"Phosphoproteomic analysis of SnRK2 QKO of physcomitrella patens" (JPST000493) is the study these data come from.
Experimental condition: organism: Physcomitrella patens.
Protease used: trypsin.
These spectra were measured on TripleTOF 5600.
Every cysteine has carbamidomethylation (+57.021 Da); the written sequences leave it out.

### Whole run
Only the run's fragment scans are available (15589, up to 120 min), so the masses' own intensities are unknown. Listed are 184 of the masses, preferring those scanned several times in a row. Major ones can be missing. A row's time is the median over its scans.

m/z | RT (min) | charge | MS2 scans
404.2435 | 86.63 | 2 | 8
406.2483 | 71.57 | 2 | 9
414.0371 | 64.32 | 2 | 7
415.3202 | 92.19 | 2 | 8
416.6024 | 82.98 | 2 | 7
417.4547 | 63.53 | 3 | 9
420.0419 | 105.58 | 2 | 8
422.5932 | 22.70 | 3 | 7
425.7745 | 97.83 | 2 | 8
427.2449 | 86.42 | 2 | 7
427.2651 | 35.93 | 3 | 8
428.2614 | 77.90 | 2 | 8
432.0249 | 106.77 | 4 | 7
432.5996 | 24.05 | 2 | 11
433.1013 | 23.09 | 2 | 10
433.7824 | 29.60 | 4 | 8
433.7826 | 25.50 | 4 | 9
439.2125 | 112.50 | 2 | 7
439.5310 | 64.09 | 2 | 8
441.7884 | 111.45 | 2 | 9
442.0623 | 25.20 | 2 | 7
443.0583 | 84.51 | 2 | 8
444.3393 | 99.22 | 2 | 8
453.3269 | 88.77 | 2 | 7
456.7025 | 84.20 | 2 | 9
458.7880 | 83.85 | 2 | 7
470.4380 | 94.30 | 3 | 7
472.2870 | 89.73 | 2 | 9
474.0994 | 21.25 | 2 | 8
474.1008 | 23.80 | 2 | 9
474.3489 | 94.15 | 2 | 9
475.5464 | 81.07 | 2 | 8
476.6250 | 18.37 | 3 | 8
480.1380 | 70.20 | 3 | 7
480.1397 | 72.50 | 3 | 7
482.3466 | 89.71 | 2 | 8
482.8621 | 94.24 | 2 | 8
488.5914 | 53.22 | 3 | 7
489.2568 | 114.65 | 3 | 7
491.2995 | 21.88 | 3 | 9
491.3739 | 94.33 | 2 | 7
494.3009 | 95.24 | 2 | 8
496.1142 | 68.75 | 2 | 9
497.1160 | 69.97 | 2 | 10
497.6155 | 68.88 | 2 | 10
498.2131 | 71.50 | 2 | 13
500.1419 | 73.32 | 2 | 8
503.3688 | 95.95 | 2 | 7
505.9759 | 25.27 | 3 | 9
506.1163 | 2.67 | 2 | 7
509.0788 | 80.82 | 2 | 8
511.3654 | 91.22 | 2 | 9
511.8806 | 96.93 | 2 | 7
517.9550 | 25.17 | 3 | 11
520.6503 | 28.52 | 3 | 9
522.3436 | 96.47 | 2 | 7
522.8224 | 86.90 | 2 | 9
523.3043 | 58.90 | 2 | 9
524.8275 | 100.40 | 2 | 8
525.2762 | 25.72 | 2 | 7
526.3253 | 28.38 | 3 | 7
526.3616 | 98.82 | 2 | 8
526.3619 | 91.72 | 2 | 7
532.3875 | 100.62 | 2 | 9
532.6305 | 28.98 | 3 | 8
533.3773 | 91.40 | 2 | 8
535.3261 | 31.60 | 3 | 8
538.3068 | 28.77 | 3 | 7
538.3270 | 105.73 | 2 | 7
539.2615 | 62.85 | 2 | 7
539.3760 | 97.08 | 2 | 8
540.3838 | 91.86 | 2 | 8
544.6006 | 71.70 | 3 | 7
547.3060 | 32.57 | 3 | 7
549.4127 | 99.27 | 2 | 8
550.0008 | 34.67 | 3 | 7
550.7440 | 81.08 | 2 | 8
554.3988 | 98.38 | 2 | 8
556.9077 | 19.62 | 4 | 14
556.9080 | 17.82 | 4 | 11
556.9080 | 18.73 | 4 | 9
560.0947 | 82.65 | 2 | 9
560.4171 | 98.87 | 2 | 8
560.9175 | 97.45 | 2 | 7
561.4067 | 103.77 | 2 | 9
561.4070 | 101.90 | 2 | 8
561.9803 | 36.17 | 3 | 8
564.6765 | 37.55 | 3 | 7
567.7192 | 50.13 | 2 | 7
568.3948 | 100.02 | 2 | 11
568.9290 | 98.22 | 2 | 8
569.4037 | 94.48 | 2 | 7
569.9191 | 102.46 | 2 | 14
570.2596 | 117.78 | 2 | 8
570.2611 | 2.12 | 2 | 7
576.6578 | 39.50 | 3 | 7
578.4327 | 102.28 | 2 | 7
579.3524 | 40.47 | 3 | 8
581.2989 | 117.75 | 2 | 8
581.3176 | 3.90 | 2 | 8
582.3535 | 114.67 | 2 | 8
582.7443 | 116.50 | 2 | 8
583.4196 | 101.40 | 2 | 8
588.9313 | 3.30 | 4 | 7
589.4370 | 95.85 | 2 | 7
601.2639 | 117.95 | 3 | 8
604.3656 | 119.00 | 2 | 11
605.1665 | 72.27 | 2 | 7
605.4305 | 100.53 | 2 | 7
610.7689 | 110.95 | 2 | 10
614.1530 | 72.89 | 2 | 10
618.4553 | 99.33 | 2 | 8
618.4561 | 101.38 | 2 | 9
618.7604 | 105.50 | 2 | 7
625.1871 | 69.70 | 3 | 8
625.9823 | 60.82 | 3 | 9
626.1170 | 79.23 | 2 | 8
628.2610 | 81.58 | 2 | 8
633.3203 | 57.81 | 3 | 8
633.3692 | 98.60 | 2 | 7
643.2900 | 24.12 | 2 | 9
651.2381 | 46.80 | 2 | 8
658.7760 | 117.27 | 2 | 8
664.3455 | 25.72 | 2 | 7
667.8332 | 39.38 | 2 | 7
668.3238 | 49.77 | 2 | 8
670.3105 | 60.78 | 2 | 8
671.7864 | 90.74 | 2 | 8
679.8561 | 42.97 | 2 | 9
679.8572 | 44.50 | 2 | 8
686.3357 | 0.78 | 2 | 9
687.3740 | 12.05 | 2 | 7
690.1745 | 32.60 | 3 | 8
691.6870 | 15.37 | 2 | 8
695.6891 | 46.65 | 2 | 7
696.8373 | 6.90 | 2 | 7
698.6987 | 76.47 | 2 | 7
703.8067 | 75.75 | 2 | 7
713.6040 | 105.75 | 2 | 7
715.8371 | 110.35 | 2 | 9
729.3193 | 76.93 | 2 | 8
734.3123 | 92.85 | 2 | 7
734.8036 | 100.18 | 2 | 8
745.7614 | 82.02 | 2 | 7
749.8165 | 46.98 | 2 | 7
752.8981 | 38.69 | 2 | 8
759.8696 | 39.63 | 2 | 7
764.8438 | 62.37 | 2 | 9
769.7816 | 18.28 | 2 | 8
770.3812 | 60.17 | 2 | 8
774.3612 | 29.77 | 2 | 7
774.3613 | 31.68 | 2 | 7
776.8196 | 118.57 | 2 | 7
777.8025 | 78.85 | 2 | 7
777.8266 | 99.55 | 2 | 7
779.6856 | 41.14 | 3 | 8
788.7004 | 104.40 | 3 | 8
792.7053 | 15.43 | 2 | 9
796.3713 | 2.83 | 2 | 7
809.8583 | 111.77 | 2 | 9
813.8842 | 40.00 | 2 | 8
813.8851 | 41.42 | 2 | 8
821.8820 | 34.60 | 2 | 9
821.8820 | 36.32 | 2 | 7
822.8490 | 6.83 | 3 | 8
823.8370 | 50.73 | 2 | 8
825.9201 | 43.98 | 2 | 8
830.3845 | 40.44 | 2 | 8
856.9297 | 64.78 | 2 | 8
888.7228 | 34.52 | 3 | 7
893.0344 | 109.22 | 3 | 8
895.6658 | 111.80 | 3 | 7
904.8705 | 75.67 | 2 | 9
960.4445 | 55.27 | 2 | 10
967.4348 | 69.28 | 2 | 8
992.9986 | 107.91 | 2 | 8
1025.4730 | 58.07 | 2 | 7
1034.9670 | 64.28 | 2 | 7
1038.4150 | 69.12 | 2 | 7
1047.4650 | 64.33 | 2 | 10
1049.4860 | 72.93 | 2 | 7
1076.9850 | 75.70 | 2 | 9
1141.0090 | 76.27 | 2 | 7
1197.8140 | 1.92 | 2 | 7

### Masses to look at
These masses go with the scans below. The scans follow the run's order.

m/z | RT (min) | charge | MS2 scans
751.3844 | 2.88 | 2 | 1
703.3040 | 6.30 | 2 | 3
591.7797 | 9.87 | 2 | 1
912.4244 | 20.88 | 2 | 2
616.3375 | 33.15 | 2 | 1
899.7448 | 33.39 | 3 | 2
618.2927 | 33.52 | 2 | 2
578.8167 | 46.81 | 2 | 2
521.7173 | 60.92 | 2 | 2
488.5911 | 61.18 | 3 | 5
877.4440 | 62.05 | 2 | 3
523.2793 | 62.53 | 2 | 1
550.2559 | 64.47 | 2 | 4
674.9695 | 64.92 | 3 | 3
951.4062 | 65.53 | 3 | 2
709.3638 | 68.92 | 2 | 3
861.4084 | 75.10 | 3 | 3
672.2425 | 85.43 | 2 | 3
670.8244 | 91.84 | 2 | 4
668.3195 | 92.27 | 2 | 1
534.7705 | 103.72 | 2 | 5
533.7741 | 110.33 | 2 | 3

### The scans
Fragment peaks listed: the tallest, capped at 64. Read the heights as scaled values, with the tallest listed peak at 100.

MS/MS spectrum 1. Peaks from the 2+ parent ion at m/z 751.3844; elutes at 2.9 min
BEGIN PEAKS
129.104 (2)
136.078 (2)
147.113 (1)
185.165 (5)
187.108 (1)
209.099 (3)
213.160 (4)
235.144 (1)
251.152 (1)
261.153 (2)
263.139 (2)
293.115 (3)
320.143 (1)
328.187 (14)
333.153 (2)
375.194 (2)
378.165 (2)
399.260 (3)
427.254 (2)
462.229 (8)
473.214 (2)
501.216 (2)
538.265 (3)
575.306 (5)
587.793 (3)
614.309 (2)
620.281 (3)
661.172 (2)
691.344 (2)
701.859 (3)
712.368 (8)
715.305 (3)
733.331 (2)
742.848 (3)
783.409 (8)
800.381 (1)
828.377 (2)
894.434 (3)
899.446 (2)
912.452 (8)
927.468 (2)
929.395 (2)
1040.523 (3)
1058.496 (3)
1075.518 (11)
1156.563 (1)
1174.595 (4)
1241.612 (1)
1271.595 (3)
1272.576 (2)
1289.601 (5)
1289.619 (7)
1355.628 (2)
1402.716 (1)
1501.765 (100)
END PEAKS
Match: VLDVYEAHLSNNK
Assignment confidence: 0.99
Interpreted peaks:
m/z 136.078: immonium Y
m/z 147.113: y1
m/z 185.165: a2
m/z 213.160: b2
m/z 235.144: int(VY-CO)
m/z 251.152: int(HL)
m/z 261.153: y2
m/z 263.139: int(VY)
m/z 293.115: int(YE)
m/z 328.187: b3
m/z 375.194: y3
m/z 378.165: int(DVY)
m/z 399.260: a4
m/z 427.254: b4
m/z 462.229: y4
m/z 538.265: y9^2
m/z 575.306: y5
m/z 587.793: y10^2
m/z 701.859: y12^2
m/z 712.368: y6
m/z 783.409: y7
m/z 894.434: y8-H2O
m/z 912.452: y8
m/z 927.468: b8
m/z 1040.523: b9
m/z 1058.496: y9-NH3
m/z 1075.518: y9
m/z 1156.563: y10-H2O
m/z 1174.595: y10
m/z 1241.612: b11
m/z 1271.595: y11-H2O
m/z 1272.576: y11-NH3
m/z 1289.619: y11
m/z 1402.716: y12
m/z 1501.765: precursor

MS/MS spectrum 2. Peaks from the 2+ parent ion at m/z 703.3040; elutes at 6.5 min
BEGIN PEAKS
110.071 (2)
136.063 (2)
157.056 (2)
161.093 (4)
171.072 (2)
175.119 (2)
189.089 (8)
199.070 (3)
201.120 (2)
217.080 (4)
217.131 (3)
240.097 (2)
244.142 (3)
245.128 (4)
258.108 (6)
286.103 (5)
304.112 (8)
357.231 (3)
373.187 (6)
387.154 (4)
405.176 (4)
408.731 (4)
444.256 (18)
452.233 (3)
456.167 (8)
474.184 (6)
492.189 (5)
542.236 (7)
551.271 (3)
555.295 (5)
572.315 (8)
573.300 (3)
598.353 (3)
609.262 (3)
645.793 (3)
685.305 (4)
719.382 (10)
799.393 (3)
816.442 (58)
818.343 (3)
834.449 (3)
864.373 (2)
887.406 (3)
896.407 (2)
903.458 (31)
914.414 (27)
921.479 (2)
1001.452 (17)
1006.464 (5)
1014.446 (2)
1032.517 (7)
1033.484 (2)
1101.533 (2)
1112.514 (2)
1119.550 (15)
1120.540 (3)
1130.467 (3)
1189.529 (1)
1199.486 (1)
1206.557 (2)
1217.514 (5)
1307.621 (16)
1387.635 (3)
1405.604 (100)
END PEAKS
Match: TSSESPFQSIS[+79.9663]R
Assignment confidence: 0.85
Could also be: TSSESPFQS[+79.9663]ISR - 0.15
Positional isomers that this scan does not fully resolve.
Interpreted peaks, taking the likeliest candidate:
m/z 161.093: a2
m/z 175.119: y1
m/z 189.089: b2
m/z 199.070: int(SE-H2O)
m/z 217.080: int(SE)
m/z 217.131: int(PF-CO)
m/z 244.142: y2-H3PO4
m/z 245.128: int(PF)
m/z 258.108: b3-H2O
m/z 286.103: int(SSE-H2O)
m/z 304.112: int(SSE)
m/z 357.231: y3-H3PO4
m/z 373.187: int(PFQ)
m/z 387.154: b4-H2O
m/z 444.256: y4-H3PO4
m/z 452.233: y8-H3PO4^2
m/z 474.184: b5-H2O
m/z 492.189: b5
m/z 542.236: y4
m/z 572.315: y5-H3PO4
m/z 573.300: int(PFQSI)
m/z 609.262: y10^2
m/z 719.382: y6-H3PO4
m/z 816.442: y7-H3PO4
m/z 864.373: b8
m/z 896.407: y7-H2O
m/z 903.458: y8-H3PO4
m/z 914.414: y7
m/z 1001.452: y8
m/z 1032.517: y9-H3PO4
m/z 1119.550: y10-H3PO4
m/z 1130.467: y9
m/z 1199.486: y10-H2O
m/z 1206.557: y11-H3PO4
m/z 1217.514: y10
m/z 1405.604: precursor

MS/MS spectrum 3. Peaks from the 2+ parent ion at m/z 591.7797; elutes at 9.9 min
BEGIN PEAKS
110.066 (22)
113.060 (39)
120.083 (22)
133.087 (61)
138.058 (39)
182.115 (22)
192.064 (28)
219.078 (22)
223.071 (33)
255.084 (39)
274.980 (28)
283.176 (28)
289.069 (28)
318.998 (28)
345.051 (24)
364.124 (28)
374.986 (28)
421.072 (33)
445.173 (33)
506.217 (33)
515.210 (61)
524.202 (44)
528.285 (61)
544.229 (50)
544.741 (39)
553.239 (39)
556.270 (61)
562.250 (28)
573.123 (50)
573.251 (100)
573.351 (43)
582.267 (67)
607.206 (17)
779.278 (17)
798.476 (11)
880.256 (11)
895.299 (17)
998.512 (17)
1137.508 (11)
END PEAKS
Match: no confident match

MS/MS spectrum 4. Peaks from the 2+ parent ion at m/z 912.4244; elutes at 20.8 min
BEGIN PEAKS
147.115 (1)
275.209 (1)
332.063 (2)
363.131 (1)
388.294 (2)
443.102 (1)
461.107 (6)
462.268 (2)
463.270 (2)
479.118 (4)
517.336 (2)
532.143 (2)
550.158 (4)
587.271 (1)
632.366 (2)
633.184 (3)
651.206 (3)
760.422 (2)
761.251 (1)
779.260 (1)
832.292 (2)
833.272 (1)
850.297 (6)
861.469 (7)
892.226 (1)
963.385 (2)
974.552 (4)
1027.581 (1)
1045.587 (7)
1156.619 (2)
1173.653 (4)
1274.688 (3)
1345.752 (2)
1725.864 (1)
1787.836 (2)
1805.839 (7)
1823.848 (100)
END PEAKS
Match: unidentified

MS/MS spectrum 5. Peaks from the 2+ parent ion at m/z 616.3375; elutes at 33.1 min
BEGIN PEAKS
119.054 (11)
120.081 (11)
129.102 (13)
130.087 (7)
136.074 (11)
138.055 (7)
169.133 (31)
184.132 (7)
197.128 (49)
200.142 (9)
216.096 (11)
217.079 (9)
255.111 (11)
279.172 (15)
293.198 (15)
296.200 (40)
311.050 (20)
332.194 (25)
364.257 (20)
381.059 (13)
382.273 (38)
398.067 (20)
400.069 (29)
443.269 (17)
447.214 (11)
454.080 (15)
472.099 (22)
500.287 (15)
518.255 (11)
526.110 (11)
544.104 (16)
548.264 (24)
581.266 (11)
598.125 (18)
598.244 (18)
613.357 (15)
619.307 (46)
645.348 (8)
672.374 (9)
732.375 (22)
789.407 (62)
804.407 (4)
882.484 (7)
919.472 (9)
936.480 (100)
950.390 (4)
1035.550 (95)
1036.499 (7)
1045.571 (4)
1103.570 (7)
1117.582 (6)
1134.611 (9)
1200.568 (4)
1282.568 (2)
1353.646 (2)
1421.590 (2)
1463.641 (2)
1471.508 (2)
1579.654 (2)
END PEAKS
Match: PVVFGLATDGQK
Assignment confidence: 0.99
Interpreted peaks:
m/z 120.081: immonium F
m/z 129.102: y1-H2O
m/z 130.087: y1-NH3
m/z 169.133: a2
m/z 197.128: b2
m/z 296.200: b3
m/z 332.194: y3
m/z 443.269: b4
m/z 447.214: y4
m/z 500.287: b5
m/z 548.264: y5
m/z 619.307: y6
m/z 732.375: y7
m/z 789.407: y8
m/z 882.484: b9-H2O
m/z 936.480: y9
m/z 1035.550: y10
m/z 1117.582: y11-NH3
m/z 1134.611: y11

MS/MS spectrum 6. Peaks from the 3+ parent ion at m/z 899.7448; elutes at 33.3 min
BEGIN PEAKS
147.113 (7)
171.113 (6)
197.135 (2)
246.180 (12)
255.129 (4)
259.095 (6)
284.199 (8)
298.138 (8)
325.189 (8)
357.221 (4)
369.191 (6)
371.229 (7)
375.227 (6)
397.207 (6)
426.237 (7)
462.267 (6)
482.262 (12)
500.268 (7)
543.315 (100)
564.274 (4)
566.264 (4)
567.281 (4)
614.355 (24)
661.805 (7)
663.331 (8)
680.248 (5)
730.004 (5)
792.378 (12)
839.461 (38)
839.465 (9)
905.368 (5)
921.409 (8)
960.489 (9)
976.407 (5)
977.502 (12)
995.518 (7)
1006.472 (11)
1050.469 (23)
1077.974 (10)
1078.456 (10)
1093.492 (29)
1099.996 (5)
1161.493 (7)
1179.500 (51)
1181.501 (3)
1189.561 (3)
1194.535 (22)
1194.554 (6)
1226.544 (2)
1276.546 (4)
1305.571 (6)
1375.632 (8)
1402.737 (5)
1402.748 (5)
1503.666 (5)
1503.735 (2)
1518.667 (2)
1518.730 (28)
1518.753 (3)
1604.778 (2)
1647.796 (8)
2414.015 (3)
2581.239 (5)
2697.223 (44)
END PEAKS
Match: AVISEYEEEEPVQTSS[+79.9663]PQAPAEVK
Assignment confidence: 0.95
Interpreted peaks:
m/z 147.113: y1
m/z 171.113: b2
m/z 246.180: y2
m/z 259.095: int(EE)
m/z 284.199: b3
m/z 298.138: int(PAE)
m/z 325.189: int(PVQ)
m/z 371.229: b4
m/z 375.227: y3
m/z 397.207: int(PAEV)
m/z 426.237: int(PVQT)
m/z 482.262: b5-H2O
m/z 500.268: b5
m/z 543.315: y5
m/z 614.355: y6
m/z 661.805: y12^2
m/z 663.331: b6
m/z 792.378: b7
m/z 839.461: y8
m/z 921.409: b8
m/z 995.518: y10-H3PO4
m/z 1006.472: y9
m/z 1050.469: b9
m/z 1093.492: y10
m/z 1161.493: b10-H2O
m/z 1179.500: b10
m/z 1194.535: y11
m/z 1276.546: b11
m/z 1305.571: y12-NH3
m/z 1375.632: b12
m/z 1503.666: b13
m/z 1518.730: y14
m/z 2414.015: y21
m/z 2697.223: precursor

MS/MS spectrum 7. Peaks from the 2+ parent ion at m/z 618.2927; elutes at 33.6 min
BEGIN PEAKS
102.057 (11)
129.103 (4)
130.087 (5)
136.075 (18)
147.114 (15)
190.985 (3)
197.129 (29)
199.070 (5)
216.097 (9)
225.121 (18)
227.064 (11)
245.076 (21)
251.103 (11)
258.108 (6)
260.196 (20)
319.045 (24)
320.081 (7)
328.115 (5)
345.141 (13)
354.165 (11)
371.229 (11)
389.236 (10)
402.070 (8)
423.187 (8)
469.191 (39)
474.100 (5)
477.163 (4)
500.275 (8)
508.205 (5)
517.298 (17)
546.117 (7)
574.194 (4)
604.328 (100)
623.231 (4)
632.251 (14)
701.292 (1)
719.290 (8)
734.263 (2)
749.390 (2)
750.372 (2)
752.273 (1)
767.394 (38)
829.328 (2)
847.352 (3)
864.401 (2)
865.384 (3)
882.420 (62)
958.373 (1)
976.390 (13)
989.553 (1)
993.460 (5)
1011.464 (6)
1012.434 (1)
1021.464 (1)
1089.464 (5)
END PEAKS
Match: [-17.0265]-QIEDYSQEIK
Assignment confidence: 0.99
Interpreted peaks:
m/z 129.103: y1-H2O
m/z 130.087: y1-NH3
m/z 136.075: immonium Y
m/z 147.114: y1
m/z 197.129: a2
m/z 216.097: int(SQ)
m/z 225.121: b2
m/z 227.064: int(ED-H2O)
m/z 245.076: int(ED)
m/z 251.103: int(YS)
m/z 258.108: int(QE)
m/z 260.196: y2
m/z 345.141: int(SQE)
m/z 354.165: b3
m/z 371.229: y3-H2O
m/z 389.236: y3
m/z 469.191: b4
m/z 500.275: y4-NH3
m/z 508.205: int(YSQE)
m/z 517.298: y4
m/z 604.328: y5
m/z 632.251: b5
m/z 719.290: b6
m/z 749.390: y6-H2O
m/z 750.372: y6-NH3
m/z 767.394: y6
m/z 829.328: b7-H2O
m/z 847.352: b7
m/z 864.401: y7-H2O
m/z 865.384: y7-NH3
m/z 882.420: y7
m/z 958.373: b8-H2O
m/z 976.390: b8
m/z 993.460: y8-H2O
m/z 1011.464: y8
m/z 1089.464: b9

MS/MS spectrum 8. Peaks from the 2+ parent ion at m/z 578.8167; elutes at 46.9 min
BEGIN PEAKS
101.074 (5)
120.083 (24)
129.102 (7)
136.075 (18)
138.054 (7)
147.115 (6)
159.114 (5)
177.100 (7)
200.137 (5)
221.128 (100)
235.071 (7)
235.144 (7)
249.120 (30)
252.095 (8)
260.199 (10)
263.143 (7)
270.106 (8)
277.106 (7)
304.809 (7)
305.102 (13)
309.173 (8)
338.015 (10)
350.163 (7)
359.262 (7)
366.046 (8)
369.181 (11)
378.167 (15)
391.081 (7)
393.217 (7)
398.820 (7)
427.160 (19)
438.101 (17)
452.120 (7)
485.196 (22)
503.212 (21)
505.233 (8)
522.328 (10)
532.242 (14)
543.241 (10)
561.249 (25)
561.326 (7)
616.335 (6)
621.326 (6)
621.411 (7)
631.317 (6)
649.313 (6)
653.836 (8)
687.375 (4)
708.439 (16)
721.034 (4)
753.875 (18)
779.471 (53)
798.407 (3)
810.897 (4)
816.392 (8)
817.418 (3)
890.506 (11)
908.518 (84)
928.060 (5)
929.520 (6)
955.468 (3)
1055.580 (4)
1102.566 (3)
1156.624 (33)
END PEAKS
Match: TFEASVYVLK
Assignment confidence: 0.99
Interpreted peaks:
m/z 120.083: immonium F
m/z 129.102: y1-H2O
m/z 136.075: immonium Y
m/z 147.115: y1
m/z 221.128: a2
m/z 249.120: b2
m/z 260.199: y2
m/z 359.262: y3
m/z 378.167: b3
m/z 522.328: y4
m/z 708.439: y6
m/z 779.471: y7
m/z 890.506: y8-H2O
m/z 908.518: y8
m/z 1055.580: y9
m/z 1156.624: precursor

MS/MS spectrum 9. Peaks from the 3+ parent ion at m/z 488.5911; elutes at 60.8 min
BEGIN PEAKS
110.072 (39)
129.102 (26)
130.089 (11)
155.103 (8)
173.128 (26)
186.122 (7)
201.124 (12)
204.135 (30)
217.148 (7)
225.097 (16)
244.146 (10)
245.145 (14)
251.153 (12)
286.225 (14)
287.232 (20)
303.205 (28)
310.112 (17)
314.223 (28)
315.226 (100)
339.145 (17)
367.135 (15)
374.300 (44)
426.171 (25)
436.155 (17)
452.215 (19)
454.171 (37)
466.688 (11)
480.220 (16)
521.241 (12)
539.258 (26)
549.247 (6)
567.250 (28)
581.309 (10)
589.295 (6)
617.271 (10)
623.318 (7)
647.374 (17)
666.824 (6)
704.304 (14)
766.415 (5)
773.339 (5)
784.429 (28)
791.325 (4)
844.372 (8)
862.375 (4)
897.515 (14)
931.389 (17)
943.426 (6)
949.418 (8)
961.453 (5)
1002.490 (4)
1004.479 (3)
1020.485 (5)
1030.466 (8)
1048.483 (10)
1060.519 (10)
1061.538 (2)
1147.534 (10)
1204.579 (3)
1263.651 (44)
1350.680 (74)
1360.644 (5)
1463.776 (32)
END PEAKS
Match: LSGGDHIHSGTVVGK
Assignment confidence: 0.99
Interpreted peaks:
m/z 110.072: immonium H
m/z 129.102: y1-H2O
m/z 173.128: a2
m/z 186.122: y2-H2O
m/z 201.124: b2
m/z 204.135: y2
m/z 303.205: y3
m/z 367.135: int(GGDH)
m/z 539.258: a6
m/z 549.247: b6-H2O
m/z 567.250: b6
m/z 623.318: y13-H2O^2
m/z 647.374: y7
m/z 766.415: y8-H2O
m/z 784.429: y8
m/z 897.515: y9
m/z 943.426: b10-H2O
m/z 961.453: b10
m/z 1263.651: y13
m/z 1350.680: y14

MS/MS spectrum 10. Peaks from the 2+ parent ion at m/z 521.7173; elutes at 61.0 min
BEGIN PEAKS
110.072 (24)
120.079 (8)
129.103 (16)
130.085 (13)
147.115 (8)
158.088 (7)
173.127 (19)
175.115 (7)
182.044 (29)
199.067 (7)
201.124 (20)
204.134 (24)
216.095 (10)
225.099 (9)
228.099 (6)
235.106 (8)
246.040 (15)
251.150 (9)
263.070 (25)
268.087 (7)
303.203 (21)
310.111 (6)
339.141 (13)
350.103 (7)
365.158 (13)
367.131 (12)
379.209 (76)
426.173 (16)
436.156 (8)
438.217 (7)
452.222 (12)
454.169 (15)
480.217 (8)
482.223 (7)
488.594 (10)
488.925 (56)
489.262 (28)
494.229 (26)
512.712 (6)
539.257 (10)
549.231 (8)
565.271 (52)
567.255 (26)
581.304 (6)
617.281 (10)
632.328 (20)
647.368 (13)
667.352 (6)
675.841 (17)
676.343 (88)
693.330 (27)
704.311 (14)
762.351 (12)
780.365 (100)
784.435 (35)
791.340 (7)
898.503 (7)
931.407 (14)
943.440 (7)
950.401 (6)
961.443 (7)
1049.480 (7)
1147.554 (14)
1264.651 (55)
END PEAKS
Match: DM[+15.9949]SQADFGR
Assignment confidence: 0.99
Interpreted peaks:
m/z 120.079: immonium F
m/z 175.115: y1
m/z 263.070: b2
m/z 350.103: b3
m/z 379.209: y3
m/z 494.229: y4
m/z 512.712: precursor-H2O^2
m/z 565.271: y5
m/z 693.330: y6
m/z 762.351: y7-H2O
m/z 780.365: y7

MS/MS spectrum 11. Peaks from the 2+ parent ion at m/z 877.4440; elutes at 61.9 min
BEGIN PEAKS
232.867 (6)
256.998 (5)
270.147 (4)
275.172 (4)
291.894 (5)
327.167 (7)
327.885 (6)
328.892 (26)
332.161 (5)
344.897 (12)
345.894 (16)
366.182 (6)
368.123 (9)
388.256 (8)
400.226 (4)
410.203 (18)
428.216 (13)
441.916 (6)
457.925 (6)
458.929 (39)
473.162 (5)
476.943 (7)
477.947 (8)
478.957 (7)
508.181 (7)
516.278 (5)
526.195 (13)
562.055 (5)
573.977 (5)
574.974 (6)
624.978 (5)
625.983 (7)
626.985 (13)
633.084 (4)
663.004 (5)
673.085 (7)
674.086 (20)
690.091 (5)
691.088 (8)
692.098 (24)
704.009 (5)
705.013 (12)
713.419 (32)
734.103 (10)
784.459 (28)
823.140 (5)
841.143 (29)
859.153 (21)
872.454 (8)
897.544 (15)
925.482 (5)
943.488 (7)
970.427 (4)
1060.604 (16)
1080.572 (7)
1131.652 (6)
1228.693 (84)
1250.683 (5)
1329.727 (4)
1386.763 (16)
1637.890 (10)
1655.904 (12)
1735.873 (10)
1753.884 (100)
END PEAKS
Match: S[+79.9663]TVGTPAYIAPEVLQK
Assignment confidence: 0.90
Could also be: ST[+79.9663]VGTPAYIAPEVLQK - 0.10
Positional isomers that this scan does not fully resolve.
Interpreted peaks, taking the likeliest candidate:
m/z 270.147: b3-H3PO4
m/z 275.172: y2
m/z 327.167: b4-H3PO4
m/z 332.161: int(PAY)
m/z 368.123: b3
m/z 388.256: y3
m/z 428.216: b5-H3PO4
m/z 508.181: b5-H2O
m/z 526.195: b5
m/z 713.419: y6
m/z 784.459: y7
m/z 872.454: b9-H3PO4
m/z 897.544: y8
m/z 943.488: b10-H3PO4
m/z 970.427: b9
m/z 1060.604: y9
m/z 1131.652: y10
m/z 1228.693: y11
m/z 1329.727: y12
m/z 1386.763: y13
m/z 1753.884: precursor

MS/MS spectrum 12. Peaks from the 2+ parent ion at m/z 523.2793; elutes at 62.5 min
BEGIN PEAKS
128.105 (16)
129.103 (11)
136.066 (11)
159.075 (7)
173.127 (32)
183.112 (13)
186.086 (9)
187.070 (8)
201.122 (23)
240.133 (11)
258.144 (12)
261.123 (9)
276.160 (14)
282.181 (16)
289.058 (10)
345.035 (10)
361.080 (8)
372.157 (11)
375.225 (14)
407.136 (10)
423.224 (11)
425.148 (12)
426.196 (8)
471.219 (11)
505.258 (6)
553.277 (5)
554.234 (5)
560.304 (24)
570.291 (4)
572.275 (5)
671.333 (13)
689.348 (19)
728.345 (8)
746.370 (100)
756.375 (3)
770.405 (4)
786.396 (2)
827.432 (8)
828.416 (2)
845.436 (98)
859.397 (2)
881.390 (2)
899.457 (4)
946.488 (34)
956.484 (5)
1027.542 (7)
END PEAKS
Match: VTVGEGQVEK
Assignment confidence: 0.99
Interpreted peaks:
m/z 129.103: y1-H2O
m/z 159.075: int(GE-CO)
m/z 173.127: a2
m/z 183.112: b2-H2O
m/z 186.086: int(GQ)
m/z 187.070: int(GE)
m/z 201.122: b2
m/z 258.144: y2-H2O
m/z 276.160: y2
m/z 282.181: b3-H2O
m/z 375.225: y3
m/z 423.224: y8^2
m/z 560.304: y5
m/z 671.333: b7
m/z 689.348: y6
m/z 746.370: y7
m/z 770.405: b8
m/z 827.432: y8-H2O
m/z 828.416: y8-NH3
m/z 845.436: y8
m/z 899.457: b9
m/z 946.488: y9

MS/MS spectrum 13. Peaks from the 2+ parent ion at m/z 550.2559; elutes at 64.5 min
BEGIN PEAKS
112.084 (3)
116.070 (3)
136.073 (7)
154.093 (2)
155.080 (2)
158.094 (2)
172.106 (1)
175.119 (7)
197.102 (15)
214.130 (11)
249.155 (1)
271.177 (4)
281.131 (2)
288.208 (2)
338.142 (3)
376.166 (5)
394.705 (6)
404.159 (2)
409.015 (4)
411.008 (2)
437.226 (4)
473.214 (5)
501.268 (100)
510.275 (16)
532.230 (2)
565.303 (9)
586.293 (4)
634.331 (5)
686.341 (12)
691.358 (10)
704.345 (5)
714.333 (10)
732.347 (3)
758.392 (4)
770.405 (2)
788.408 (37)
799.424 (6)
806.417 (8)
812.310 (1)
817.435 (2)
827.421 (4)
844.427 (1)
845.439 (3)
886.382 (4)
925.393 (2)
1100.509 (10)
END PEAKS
Match: GRPGS[+79.9663]GGYIR
Assignment confidence: 0.99
Interpreted peaks:
m/z 155.080: int(PG)
m/z 158.094: y1-NH3
m/z 175.119: y1
m/z 197.102: b2-NH3
m/z 214.130: b2
m/z 271.177: y2-NH3
m/z 394.705: y8-H3PO4^2
m/z 437.226: b5-H3PO4
m/z 501.268: precursor-H3PO4^2
m/z 634.331: y6-H3PO4
m/z 691.358: y7-H3PO4
m/z 714.333: b8-H3PO4
m/z 788.408: y8-H3PO4
m/z 812.310: b8
m/z 827.421: b9-H3PO4
m/z 886.382: y8
m/z 925.393: b9

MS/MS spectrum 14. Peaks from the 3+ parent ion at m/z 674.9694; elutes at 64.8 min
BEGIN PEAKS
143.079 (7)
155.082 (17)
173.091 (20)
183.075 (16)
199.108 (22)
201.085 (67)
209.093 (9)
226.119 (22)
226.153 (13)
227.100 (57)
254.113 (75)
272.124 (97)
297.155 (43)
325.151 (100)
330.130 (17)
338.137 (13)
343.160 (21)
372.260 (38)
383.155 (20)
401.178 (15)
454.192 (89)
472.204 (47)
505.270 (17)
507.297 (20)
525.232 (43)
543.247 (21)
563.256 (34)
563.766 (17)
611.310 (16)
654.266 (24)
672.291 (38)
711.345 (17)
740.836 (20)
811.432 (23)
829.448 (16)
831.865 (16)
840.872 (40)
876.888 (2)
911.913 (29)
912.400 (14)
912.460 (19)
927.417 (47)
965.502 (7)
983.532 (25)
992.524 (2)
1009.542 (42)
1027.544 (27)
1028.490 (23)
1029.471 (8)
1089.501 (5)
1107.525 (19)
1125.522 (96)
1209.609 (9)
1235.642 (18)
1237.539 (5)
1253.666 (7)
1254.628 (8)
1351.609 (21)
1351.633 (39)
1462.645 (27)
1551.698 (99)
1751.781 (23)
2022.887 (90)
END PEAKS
Match: EAAAEAEPEPTTDATS[+79.9663]PKK
Assignment confidence: 0.90
Could also be: EAAAEAEPEPTTDAT[+79.9663]SPKK - 0.10
Positional isomers that this scan does not fully resolve.
Interpreted peaks, taking the likeliest candidate:
m/z 173.091: a2
m/z 183.075: b2-H2O
m/z 199.108: int(PT)
m/z 201.085: b2
m/z 209.093: int(EP-H2O)
m/z 226.153: int(PK)
m/z 227.100: int(EP)
m/z 254.113: b3-H2O
m/z 272.124: b3
m/z 325.151: b4-H2O
m/z 330.130: int(EAE)
m/z 343.160: b4
m/z 372.260: y3
m/z 454.192: b5-H2O
m/z 472.204: b5
m/z 525.232: b6-H2O
m/z 543.247: b6
m/z 563.256: y10^2
m/z 654.266: b7-H2O
m/z 672.291: b7
m/z 711.345: y6
m/z 740.836: y13^2
m/z 829.448: y8-H3PO4
m/z 831.865: y15-H2O^2
m/z 840.872: y15^2
m/z 911.913: y17^2
m/z 927.417: y8
m/z 1027.544: y10-H3PO4
m/z 1107.525: y10-H2O
m/z 1125.522: y10
m/z 1237.539: y11-NH3
m/z 1351.609: y12
m/z 1462.645: y13-H2O
m/z 1551.698: y14
m/z 1751.781: y16
m/z 2022.887: precursor

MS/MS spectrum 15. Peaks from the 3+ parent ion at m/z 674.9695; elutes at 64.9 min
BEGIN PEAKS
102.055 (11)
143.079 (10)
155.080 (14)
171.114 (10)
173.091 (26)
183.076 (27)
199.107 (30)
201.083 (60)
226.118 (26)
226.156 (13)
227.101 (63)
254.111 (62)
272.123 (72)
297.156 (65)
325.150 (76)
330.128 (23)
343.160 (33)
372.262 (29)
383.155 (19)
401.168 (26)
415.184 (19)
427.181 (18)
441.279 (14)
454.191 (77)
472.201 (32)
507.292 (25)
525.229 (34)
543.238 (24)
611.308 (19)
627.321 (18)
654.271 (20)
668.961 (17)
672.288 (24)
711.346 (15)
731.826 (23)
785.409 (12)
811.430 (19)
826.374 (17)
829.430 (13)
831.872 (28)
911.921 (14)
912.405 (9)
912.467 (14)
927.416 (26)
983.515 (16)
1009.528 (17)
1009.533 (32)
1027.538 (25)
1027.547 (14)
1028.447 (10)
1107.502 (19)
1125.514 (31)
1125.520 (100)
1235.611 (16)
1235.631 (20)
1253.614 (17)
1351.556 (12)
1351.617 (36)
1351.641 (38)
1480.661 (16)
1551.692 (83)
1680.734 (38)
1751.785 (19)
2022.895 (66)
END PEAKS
Same precursor as scan 14 and at about the same time. Recurring here: that scan's y3, y6, y8, y10, y12, y14, y16 and y17^2.
Match: EAAAEAEPEPTTDATS[+79.9663]PKK
Assignment confidence: 0.98
Interpreted peaks:
m/z 102.055: a1
m/z 171.114: int(PT-CO)
m/z 173.091: a2
m/z 183.076: b2-H2O
m/z 199.107: int(PT)
m/z 201.083: b2
m/z 226.156: int(PK)
m/z 227.101: int(EP)
m/z 254.111: b3-H2O
m/z 272.123: b3
m/z 325.150: b4-H2O
m/z 330.128: int(EAE)
m/z 343.160: b4
m/z 372.262: y3
m/z 401.168: int(AEAE)
m/z 415.184: int(PTTD)
m/z 427.181: int(EAEP)
m/z 441.279: y4-H3PO4
m/z 454.191: b5-H2O
m/z 472.201: b5
m/z 525.229: b6-H2O
m/z 543.238: b6
m/z 627.321: y12-H3PO4^2
m/z 654.271: b7-H2O
m/z 668.961: precursor-H2O^3
m/z 672.288: b7
m/z 711.346: y6
m/z 731.826: y13-H2O^2
m/z 826.374: y7
m/z 829.430: y8-H3PO4
m/z 831.872: y15-H2O^2
m/z 911.921: y17^2
m/z 927.416: y8
m/z 1027.538: y10-H3PO4
m/z 1028.447: y9
m/z 1107.502: y10-H2O
m/z 1125.520: y10
m/z 1253.614: y12-H3PO4
m/z 1351.617: y12
m/z 1480.661: y13
m/z 1551.692: y14
m/z 1680.734: y15
m/z 1751.785: y16
m/z 2022.895: precursor

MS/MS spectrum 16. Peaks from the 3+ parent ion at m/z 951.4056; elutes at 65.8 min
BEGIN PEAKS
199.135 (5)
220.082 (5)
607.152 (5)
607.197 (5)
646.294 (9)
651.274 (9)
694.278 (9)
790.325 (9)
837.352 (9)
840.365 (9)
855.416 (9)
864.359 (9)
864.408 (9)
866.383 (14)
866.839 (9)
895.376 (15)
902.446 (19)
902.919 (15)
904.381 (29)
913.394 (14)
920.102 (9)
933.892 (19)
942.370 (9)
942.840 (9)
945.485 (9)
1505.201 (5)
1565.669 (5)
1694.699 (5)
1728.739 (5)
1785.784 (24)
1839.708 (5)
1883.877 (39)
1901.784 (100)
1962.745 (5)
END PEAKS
Match: none found

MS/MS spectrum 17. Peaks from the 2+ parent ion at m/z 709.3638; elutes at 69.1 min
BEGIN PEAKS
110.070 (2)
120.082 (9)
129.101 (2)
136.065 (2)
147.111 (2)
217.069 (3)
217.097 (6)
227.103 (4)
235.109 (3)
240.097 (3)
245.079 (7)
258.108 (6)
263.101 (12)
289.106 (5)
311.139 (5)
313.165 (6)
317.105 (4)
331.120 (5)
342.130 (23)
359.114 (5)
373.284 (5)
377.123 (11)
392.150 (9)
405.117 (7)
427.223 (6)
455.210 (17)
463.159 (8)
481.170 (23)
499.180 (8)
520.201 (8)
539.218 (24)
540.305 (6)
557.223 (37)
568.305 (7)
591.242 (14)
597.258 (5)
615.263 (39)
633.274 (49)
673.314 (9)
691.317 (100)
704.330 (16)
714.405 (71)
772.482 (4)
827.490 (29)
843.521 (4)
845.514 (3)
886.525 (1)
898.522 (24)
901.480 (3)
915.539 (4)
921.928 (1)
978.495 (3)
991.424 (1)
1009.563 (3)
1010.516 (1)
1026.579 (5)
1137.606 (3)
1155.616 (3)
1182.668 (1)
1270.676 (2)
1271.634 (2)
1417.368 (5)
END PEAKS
Match: FDEQALPEDLIK
Assignment confidence: 0.99
Interpreted peaks:
m/z 120.082: immonium F
m/z 147.111: y1
m/z 235.109: a2
m/z 263.101: b2
m/z 342.130: int(PED)
m/z 373.284: y3
m/z 392.150: b3
m/z 520.201: b4
m/z 591.242: b5
m/z 704.330: b6
m/z 714.405: y6
m/z 827.490: y7
m/z 898.522: y8
m/z 1009.563: y9-NH3
m/z 1026.579: y9
m/z 1137.606: y10-H2O
m/z 1155.616: y10
m/z 1270.676: y11
m/z 1271.634: b11

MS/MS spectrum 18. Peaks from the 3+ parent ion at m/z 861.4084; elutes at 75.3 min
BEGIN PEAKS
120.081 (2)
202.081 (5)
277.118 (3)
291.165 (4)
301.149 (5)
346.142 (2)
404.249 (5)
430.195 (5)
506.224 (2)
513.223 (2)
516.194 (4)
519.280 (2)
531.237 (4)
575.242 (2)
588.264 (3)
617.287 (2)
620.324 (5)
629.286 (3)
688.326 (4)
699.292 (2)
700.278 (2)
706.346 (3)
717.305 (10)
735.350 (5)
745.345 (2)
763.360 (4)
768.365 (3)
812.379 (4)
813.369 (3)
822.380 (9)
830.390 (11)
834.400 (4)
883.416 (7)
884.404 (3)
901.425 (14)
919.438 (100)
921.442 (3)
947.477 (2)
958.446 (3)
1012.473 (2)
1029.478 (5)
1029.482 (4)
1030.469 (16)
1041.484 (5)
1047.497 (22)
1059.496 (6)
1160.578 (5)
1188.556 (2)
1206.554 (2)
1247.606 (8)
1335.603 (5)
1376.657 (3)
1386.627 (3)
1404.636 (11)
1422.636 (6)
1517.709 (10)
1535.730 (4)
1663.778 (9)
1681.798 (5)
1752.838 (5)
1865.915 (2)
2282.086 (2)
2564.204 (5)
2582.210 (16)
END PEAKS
Match: SNVETGEIAGTFESIQPSDTDLGSK
Assignment confidence: 0.99
Interpreted peaks:
m/z 120.081: immonium F
m/z 202.081: b2
m/z 277.118: int(FE)
m/z 291.165: y3
m/z 301.149: b3
m/z 404.249: y4
m/z 430.195: b4
m/z 513.223: b5-H2O
m/z 516.194: int(PSDTD)
m/z 519.280: y5
m/z 531.237: b5
m/z 588.264: b6
m/z 620.324: y6
m/z 699.292: b7-H2O
m/z 700.278: b7-NH3
m/z 717.305: b7
m/z 735.350: y7
m/z 812.379: b8-H2O
m/z 813.369: b8-NH3
m/z 822.380: y8
m/z 830.390: b8
m/z 883.416: b9-H2O
m/z 884.404: b9-NH3
m/z 901.425: b9
m/z 919.438: y9
m/z 958.446: b10
m/z 1029.482: y10-H2O
m/z 1030.469: y10-NH3
m/z 1041.484: b11-H2O
m/z 1047.497: y10
m/z 1059.496: b11
m/z 1160.578: y11
m/z 1188.556: b12-H2O
m/z 1206.554: b12
m/z 1247.606: y12
m/z 1335.603: b13
m/z 1376.657: y13
m/z 1404.636: b14-H2O
m/z 1422.636: b14
m/z 1517.709: b15-H2O
m/z 1535.730: b15
m/z 1663.778: b16
m/z 1681.798: y16
m/z 1752.838: y17
m/z 1865.915: y18
m/z 2282.086: y22
m/z 2582.210: precursor

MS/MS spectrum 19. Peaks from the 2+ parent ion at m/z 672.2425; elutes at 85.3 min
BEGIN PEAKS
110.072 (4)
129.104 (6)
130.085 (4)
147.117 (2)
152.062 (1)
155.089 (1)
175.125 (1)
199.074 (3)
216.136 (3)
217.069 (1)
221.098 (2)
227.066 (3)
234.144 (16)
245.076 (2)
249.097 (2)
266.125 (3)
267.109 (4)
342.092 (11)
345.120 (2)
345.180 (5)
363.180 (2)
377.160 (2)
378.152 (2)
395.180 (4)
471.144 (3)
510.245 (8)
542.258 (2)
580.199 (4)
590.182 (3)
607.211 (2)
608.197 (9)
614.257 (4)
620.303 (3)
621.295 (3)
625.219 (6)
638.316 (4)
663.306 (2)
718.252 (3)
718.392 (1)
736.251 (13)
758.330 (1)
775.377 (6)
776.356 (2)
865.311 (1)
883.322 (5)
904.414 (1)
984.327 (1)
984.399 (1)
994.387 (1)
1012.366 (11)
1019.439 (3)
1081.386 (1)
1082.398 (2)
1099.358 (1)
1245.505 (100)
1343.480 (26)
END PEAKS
Match: [+42.0106]-S[+79.9663]DDEHQFESK
Assignment confidence: 0.99
Interpreted peaks:
m/z 110.072: immonium H
m/z 129.104: y1-H2O
m/z 130.085: y1-NH3
m/z 216.136: y2-H2O
m/z 227.066: b2-H3PO4
m/z 234.144: y2
m/z 342.092: b3-H3PO4
m/z 345.180: y3-H2O
m/z 363.180: y3
m/z 471.144: b4-H3PO4
m/z 590.182: b9-H2O^2
m/z 608.197: b5-H3PO4
m/z 620.303: y5-H2O
m/z 621.295: y5-NH3
m/z 638.316: y5
m/z 736.251: b6-H3PO4
m/z 775.377: y6
m/z 883.322: b7-H3PO4
m/z 904.414: y7
m/z 1012.366: b8-H3PO4
m/z 1019.439: y8
m/z 1343.480: precursor

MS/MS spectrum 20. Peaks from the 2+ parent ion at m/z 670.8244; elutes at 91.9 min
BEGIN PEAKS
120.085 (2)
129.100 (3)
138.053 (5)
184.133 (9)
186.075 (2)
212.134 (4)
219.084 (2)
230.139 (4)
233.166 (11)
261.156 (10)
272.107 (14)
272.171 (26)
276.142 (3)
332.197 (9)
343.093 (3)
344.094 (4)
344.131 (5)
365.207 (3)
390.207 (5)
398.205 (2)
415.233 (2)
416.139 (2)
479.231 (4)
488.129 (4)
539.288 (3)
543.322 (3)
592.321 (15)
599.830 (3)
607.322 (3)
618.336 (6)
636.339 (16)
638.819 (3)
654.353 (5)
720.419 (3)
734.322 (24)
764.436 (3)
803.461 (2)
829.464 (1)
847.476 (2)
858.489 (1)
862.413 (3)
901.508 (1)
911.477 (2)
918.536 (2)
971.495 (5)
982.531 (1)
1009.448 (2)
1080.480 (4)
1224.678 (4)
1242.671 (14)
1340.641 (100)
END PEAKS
Match: FLAM[+15.9949]KPPTS[+79.9663]PR
Assignment confidence: 0.95
Could also be: FLAM[+15.9949]KPPT[+79.9663]SPR - 0.05
Positional isomers that this scan does not fully resolve.
Interpreted peaks, taking the likeliest candidate:
m/z 233.166: a2
m/z 261.156: b2
m/z 272.171: y2
m/z 332.197: b3
m/z 415.233: b4-CH4SO
m/z 479.231: b4
m/z 539.288: y5-H3PO4
m/z 543.322: b5-CH4SO
m/z 607.322: b5
m/z 636.339: y6-H3PO4
m/z 638.819: precursor-CH4SO^2
m/z 734.322: y6
m/z 764.436: y7-H3PO4
m/z 862.413: y7
m/z 911.477: y8-H3PO4
m/z 971.495: b9-H3PO4
m/z 982.531: y9-H3PO4
m/z 1009.448: y8
m/z 1080.480: y9
m/z 1340.641: precursor

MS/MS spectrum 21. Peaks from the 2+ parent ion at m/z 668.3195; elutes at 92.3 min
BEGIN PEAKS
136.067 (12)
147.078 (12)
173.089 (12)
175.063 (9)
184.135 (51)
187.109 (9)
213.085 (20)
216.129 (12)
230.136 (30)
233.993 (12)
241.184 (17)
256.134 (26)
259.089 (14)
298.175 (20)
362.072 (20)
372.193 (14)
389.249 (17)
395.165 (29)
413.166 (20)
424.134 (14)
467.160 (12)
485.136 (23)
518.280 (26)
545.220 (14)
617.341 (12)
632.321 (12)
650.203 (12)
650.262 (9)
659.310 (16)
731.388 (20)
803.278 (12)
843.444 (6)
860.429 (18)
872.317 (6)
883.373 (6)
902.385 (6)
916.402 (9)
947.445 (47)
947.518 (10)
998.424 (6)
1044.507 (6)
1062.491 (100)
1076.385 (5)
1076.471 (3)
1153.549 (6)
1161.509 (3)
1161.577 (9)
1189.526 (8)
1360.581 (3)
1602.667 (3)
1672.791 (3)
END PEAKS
Match: SSVDSENVEEIK
Assignment confidence: 0.90
Interpreted peaks:
m/z 147.078: a2
m/z 256.134: b3-H2O
m/z 518.280: y4
m/z 617.341: y5
m/z 659.310: precursor-H2O^2
m/z 731.388: y6
m/z 860.429: y7
m/z 1062.491: y9
m/z 1161.577: y10
m/z 1189.526: b11

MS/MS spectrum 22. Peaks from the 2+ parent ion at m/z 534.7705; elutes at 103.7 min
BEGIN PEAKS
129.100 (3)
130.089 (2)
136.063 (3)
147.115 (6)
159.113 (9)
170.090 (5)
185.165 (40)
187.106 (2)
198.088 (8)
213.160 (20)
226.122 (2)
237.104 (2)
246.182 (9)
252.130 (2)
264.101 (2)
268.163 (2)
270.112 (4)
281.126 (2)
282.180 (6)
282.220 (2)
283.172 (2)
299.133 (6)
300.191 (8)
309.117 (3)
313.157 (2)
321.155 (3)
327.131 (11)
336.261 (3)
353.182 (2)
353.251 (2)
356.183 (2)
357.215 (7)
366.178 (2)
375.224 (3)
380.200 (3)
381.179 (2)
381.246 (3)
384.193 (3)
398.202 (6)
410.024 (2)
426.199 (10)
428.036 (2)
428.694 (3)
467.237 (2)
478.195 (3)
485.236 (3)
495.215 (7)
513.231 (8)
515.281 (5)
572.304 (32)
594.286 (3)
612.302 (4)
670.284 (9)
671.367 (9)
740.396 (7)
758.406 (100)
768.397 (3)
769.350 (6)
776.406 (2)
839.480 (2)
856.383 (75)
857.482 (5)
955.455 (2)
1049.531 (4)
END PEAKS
Match: LVSVGS[+79.9663]AEVK
Assignment confidence: 0.99
Interpreted peaks:
m/z 147.115: y1
m/z 159.113: int(VS-CO)
m/z 185.165: a2
m/z 187.106: int(VS)
m/z 213.160: b2
m/z 246.182: y2
m/z 282.180: b3-H2O
m/z 300.191: b3
m/z 327.131: y6-NH3^2
m/z 357.215: y3-H2O
m/z 375.224: y3
m/z 381.246: b4-H2O
m/z 428.694: y8^2
m/z 515.281: y5-H3PO4
m/z 572.304: y6-H3PO4
m/z 670.284: y6
m/z 671.367: y7-H3PO4
m/z 758.406: y8-H3PO4
m/z 769.350: y7
m/z 856.383: y8
m/z 857.482: y9-H3PO4
m/z 955.455: y9

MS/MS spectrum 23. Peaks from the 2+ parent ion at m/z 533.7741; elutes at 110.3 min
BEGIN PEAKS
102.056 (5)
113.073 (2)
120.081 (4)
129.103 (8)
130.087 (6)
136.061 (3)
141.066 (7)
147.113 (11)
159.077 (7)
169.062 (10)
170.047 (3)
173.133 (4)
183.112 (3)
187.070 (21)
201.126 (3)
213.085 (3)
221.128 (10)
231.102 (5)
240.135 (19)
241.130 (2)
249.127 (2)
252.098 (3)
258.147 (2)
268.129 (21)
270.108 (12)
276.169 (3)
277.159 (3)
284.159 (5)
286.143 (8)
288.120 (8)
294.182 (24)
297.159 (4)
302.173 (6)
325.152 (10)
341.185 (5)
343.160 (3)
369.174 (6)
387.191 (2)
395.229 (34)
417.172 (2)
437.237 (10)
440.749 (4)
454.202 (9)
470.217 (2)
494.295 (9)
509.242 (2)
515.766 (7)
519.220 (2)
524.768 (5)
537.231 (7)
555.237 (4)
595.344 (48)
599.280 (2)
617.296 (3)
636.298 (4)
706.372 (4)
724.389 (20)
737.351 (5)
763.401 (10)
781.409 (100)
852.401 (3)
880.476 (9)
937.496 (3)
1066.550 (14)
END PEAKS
Match: EGVGETVTFK
Assignment confidence: 0.99
Interpreted peaks:
m/z 102.056: a1
m/z 120.081: immonium F
m/z 129.103: y1-H2O
m/z 130.087: y1-NH3
m/z 147.113: y1
m/z 159.077: a2
m/z 169.062: b2-H2O
m/z 187.070: b2
m/z 258.147: a3
m/z 268.129: b3-H2O
m/z 270.108: int(GET-H2O)
m/z 276.169: y2-H2O
m/z 277.159: y2-NH3
m/z 284.159: int(TVT-H2O)
m/z 286.143: b3
m/z 288.120: int(GET)
m/z 294.182: y2
m/z 302.173: int(TVT)
m/z 325.152: b4-H2O
m/z 343.160: b4
m/z 395.229: y3
m/z 440.749: y8^2
m/z 494.295: y4
m/z 524.768: precursor-H2O^2
m/z 555.237: b6-H2O
m/z 595.344: y5
m/z 706.372: y6-H2O
m/z 724.389: y6
m/z 763.401: y7-H2O
m/z 781.409: y7
m/z 880.476: y8
m/z 937.496: y9

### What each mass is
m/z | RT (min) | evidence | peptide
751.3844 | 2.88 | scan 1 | VLDVYEAHLSNNK
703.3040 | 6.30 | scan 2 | TSSESPFQSIS[+79.9663]R (site uncertain)
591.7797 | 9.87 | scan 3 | no label
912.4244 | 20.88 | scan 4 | no label
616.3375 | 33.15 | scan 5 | PVVFGLATDGQK
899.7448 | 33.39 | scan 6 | AVISEYEEEEPVQTSS[+79.9663]PQAPAEVK
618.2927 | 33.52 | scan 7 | [-17.0265]-QIEDYSQEIK
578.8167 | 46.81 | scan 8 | TFEASVYVLK
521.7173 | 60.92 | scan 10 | DM[+15.9949]SQADFGR
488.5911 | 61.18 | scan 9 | LSGGDHIHSGTVVGK
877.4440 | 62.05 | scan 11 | S[+79.9663]TVGTPAYIAPEVLQK (site uncertain)
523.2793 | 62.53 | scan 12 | VTVGEGQVEK
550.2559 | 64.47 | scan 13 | GRPGS[+79.9663]GGYIR
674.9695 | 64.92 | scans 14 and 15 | EAAAEAEPEPTTDATS[+79.9663]PKK
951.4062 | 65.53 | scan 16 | no label
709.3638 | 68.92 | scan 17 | FDEQALPEDLIK
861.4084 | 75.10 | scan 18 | SNVETGEIAGTFESIQPSDTDLGSK
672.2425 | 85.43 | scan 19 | [+42.0106]-S[+79.9663]DDEHQFESK
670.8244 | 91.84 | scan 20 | FLAM[+15.9949]KPPTS[+79.9663]PR (site uncertain)
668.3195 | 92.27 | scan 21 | SSVDSENVEEIK
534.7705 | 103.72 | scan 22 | LVSVGS[+79.9663]AEVK
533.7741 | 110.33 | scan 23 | EGVGETVTFK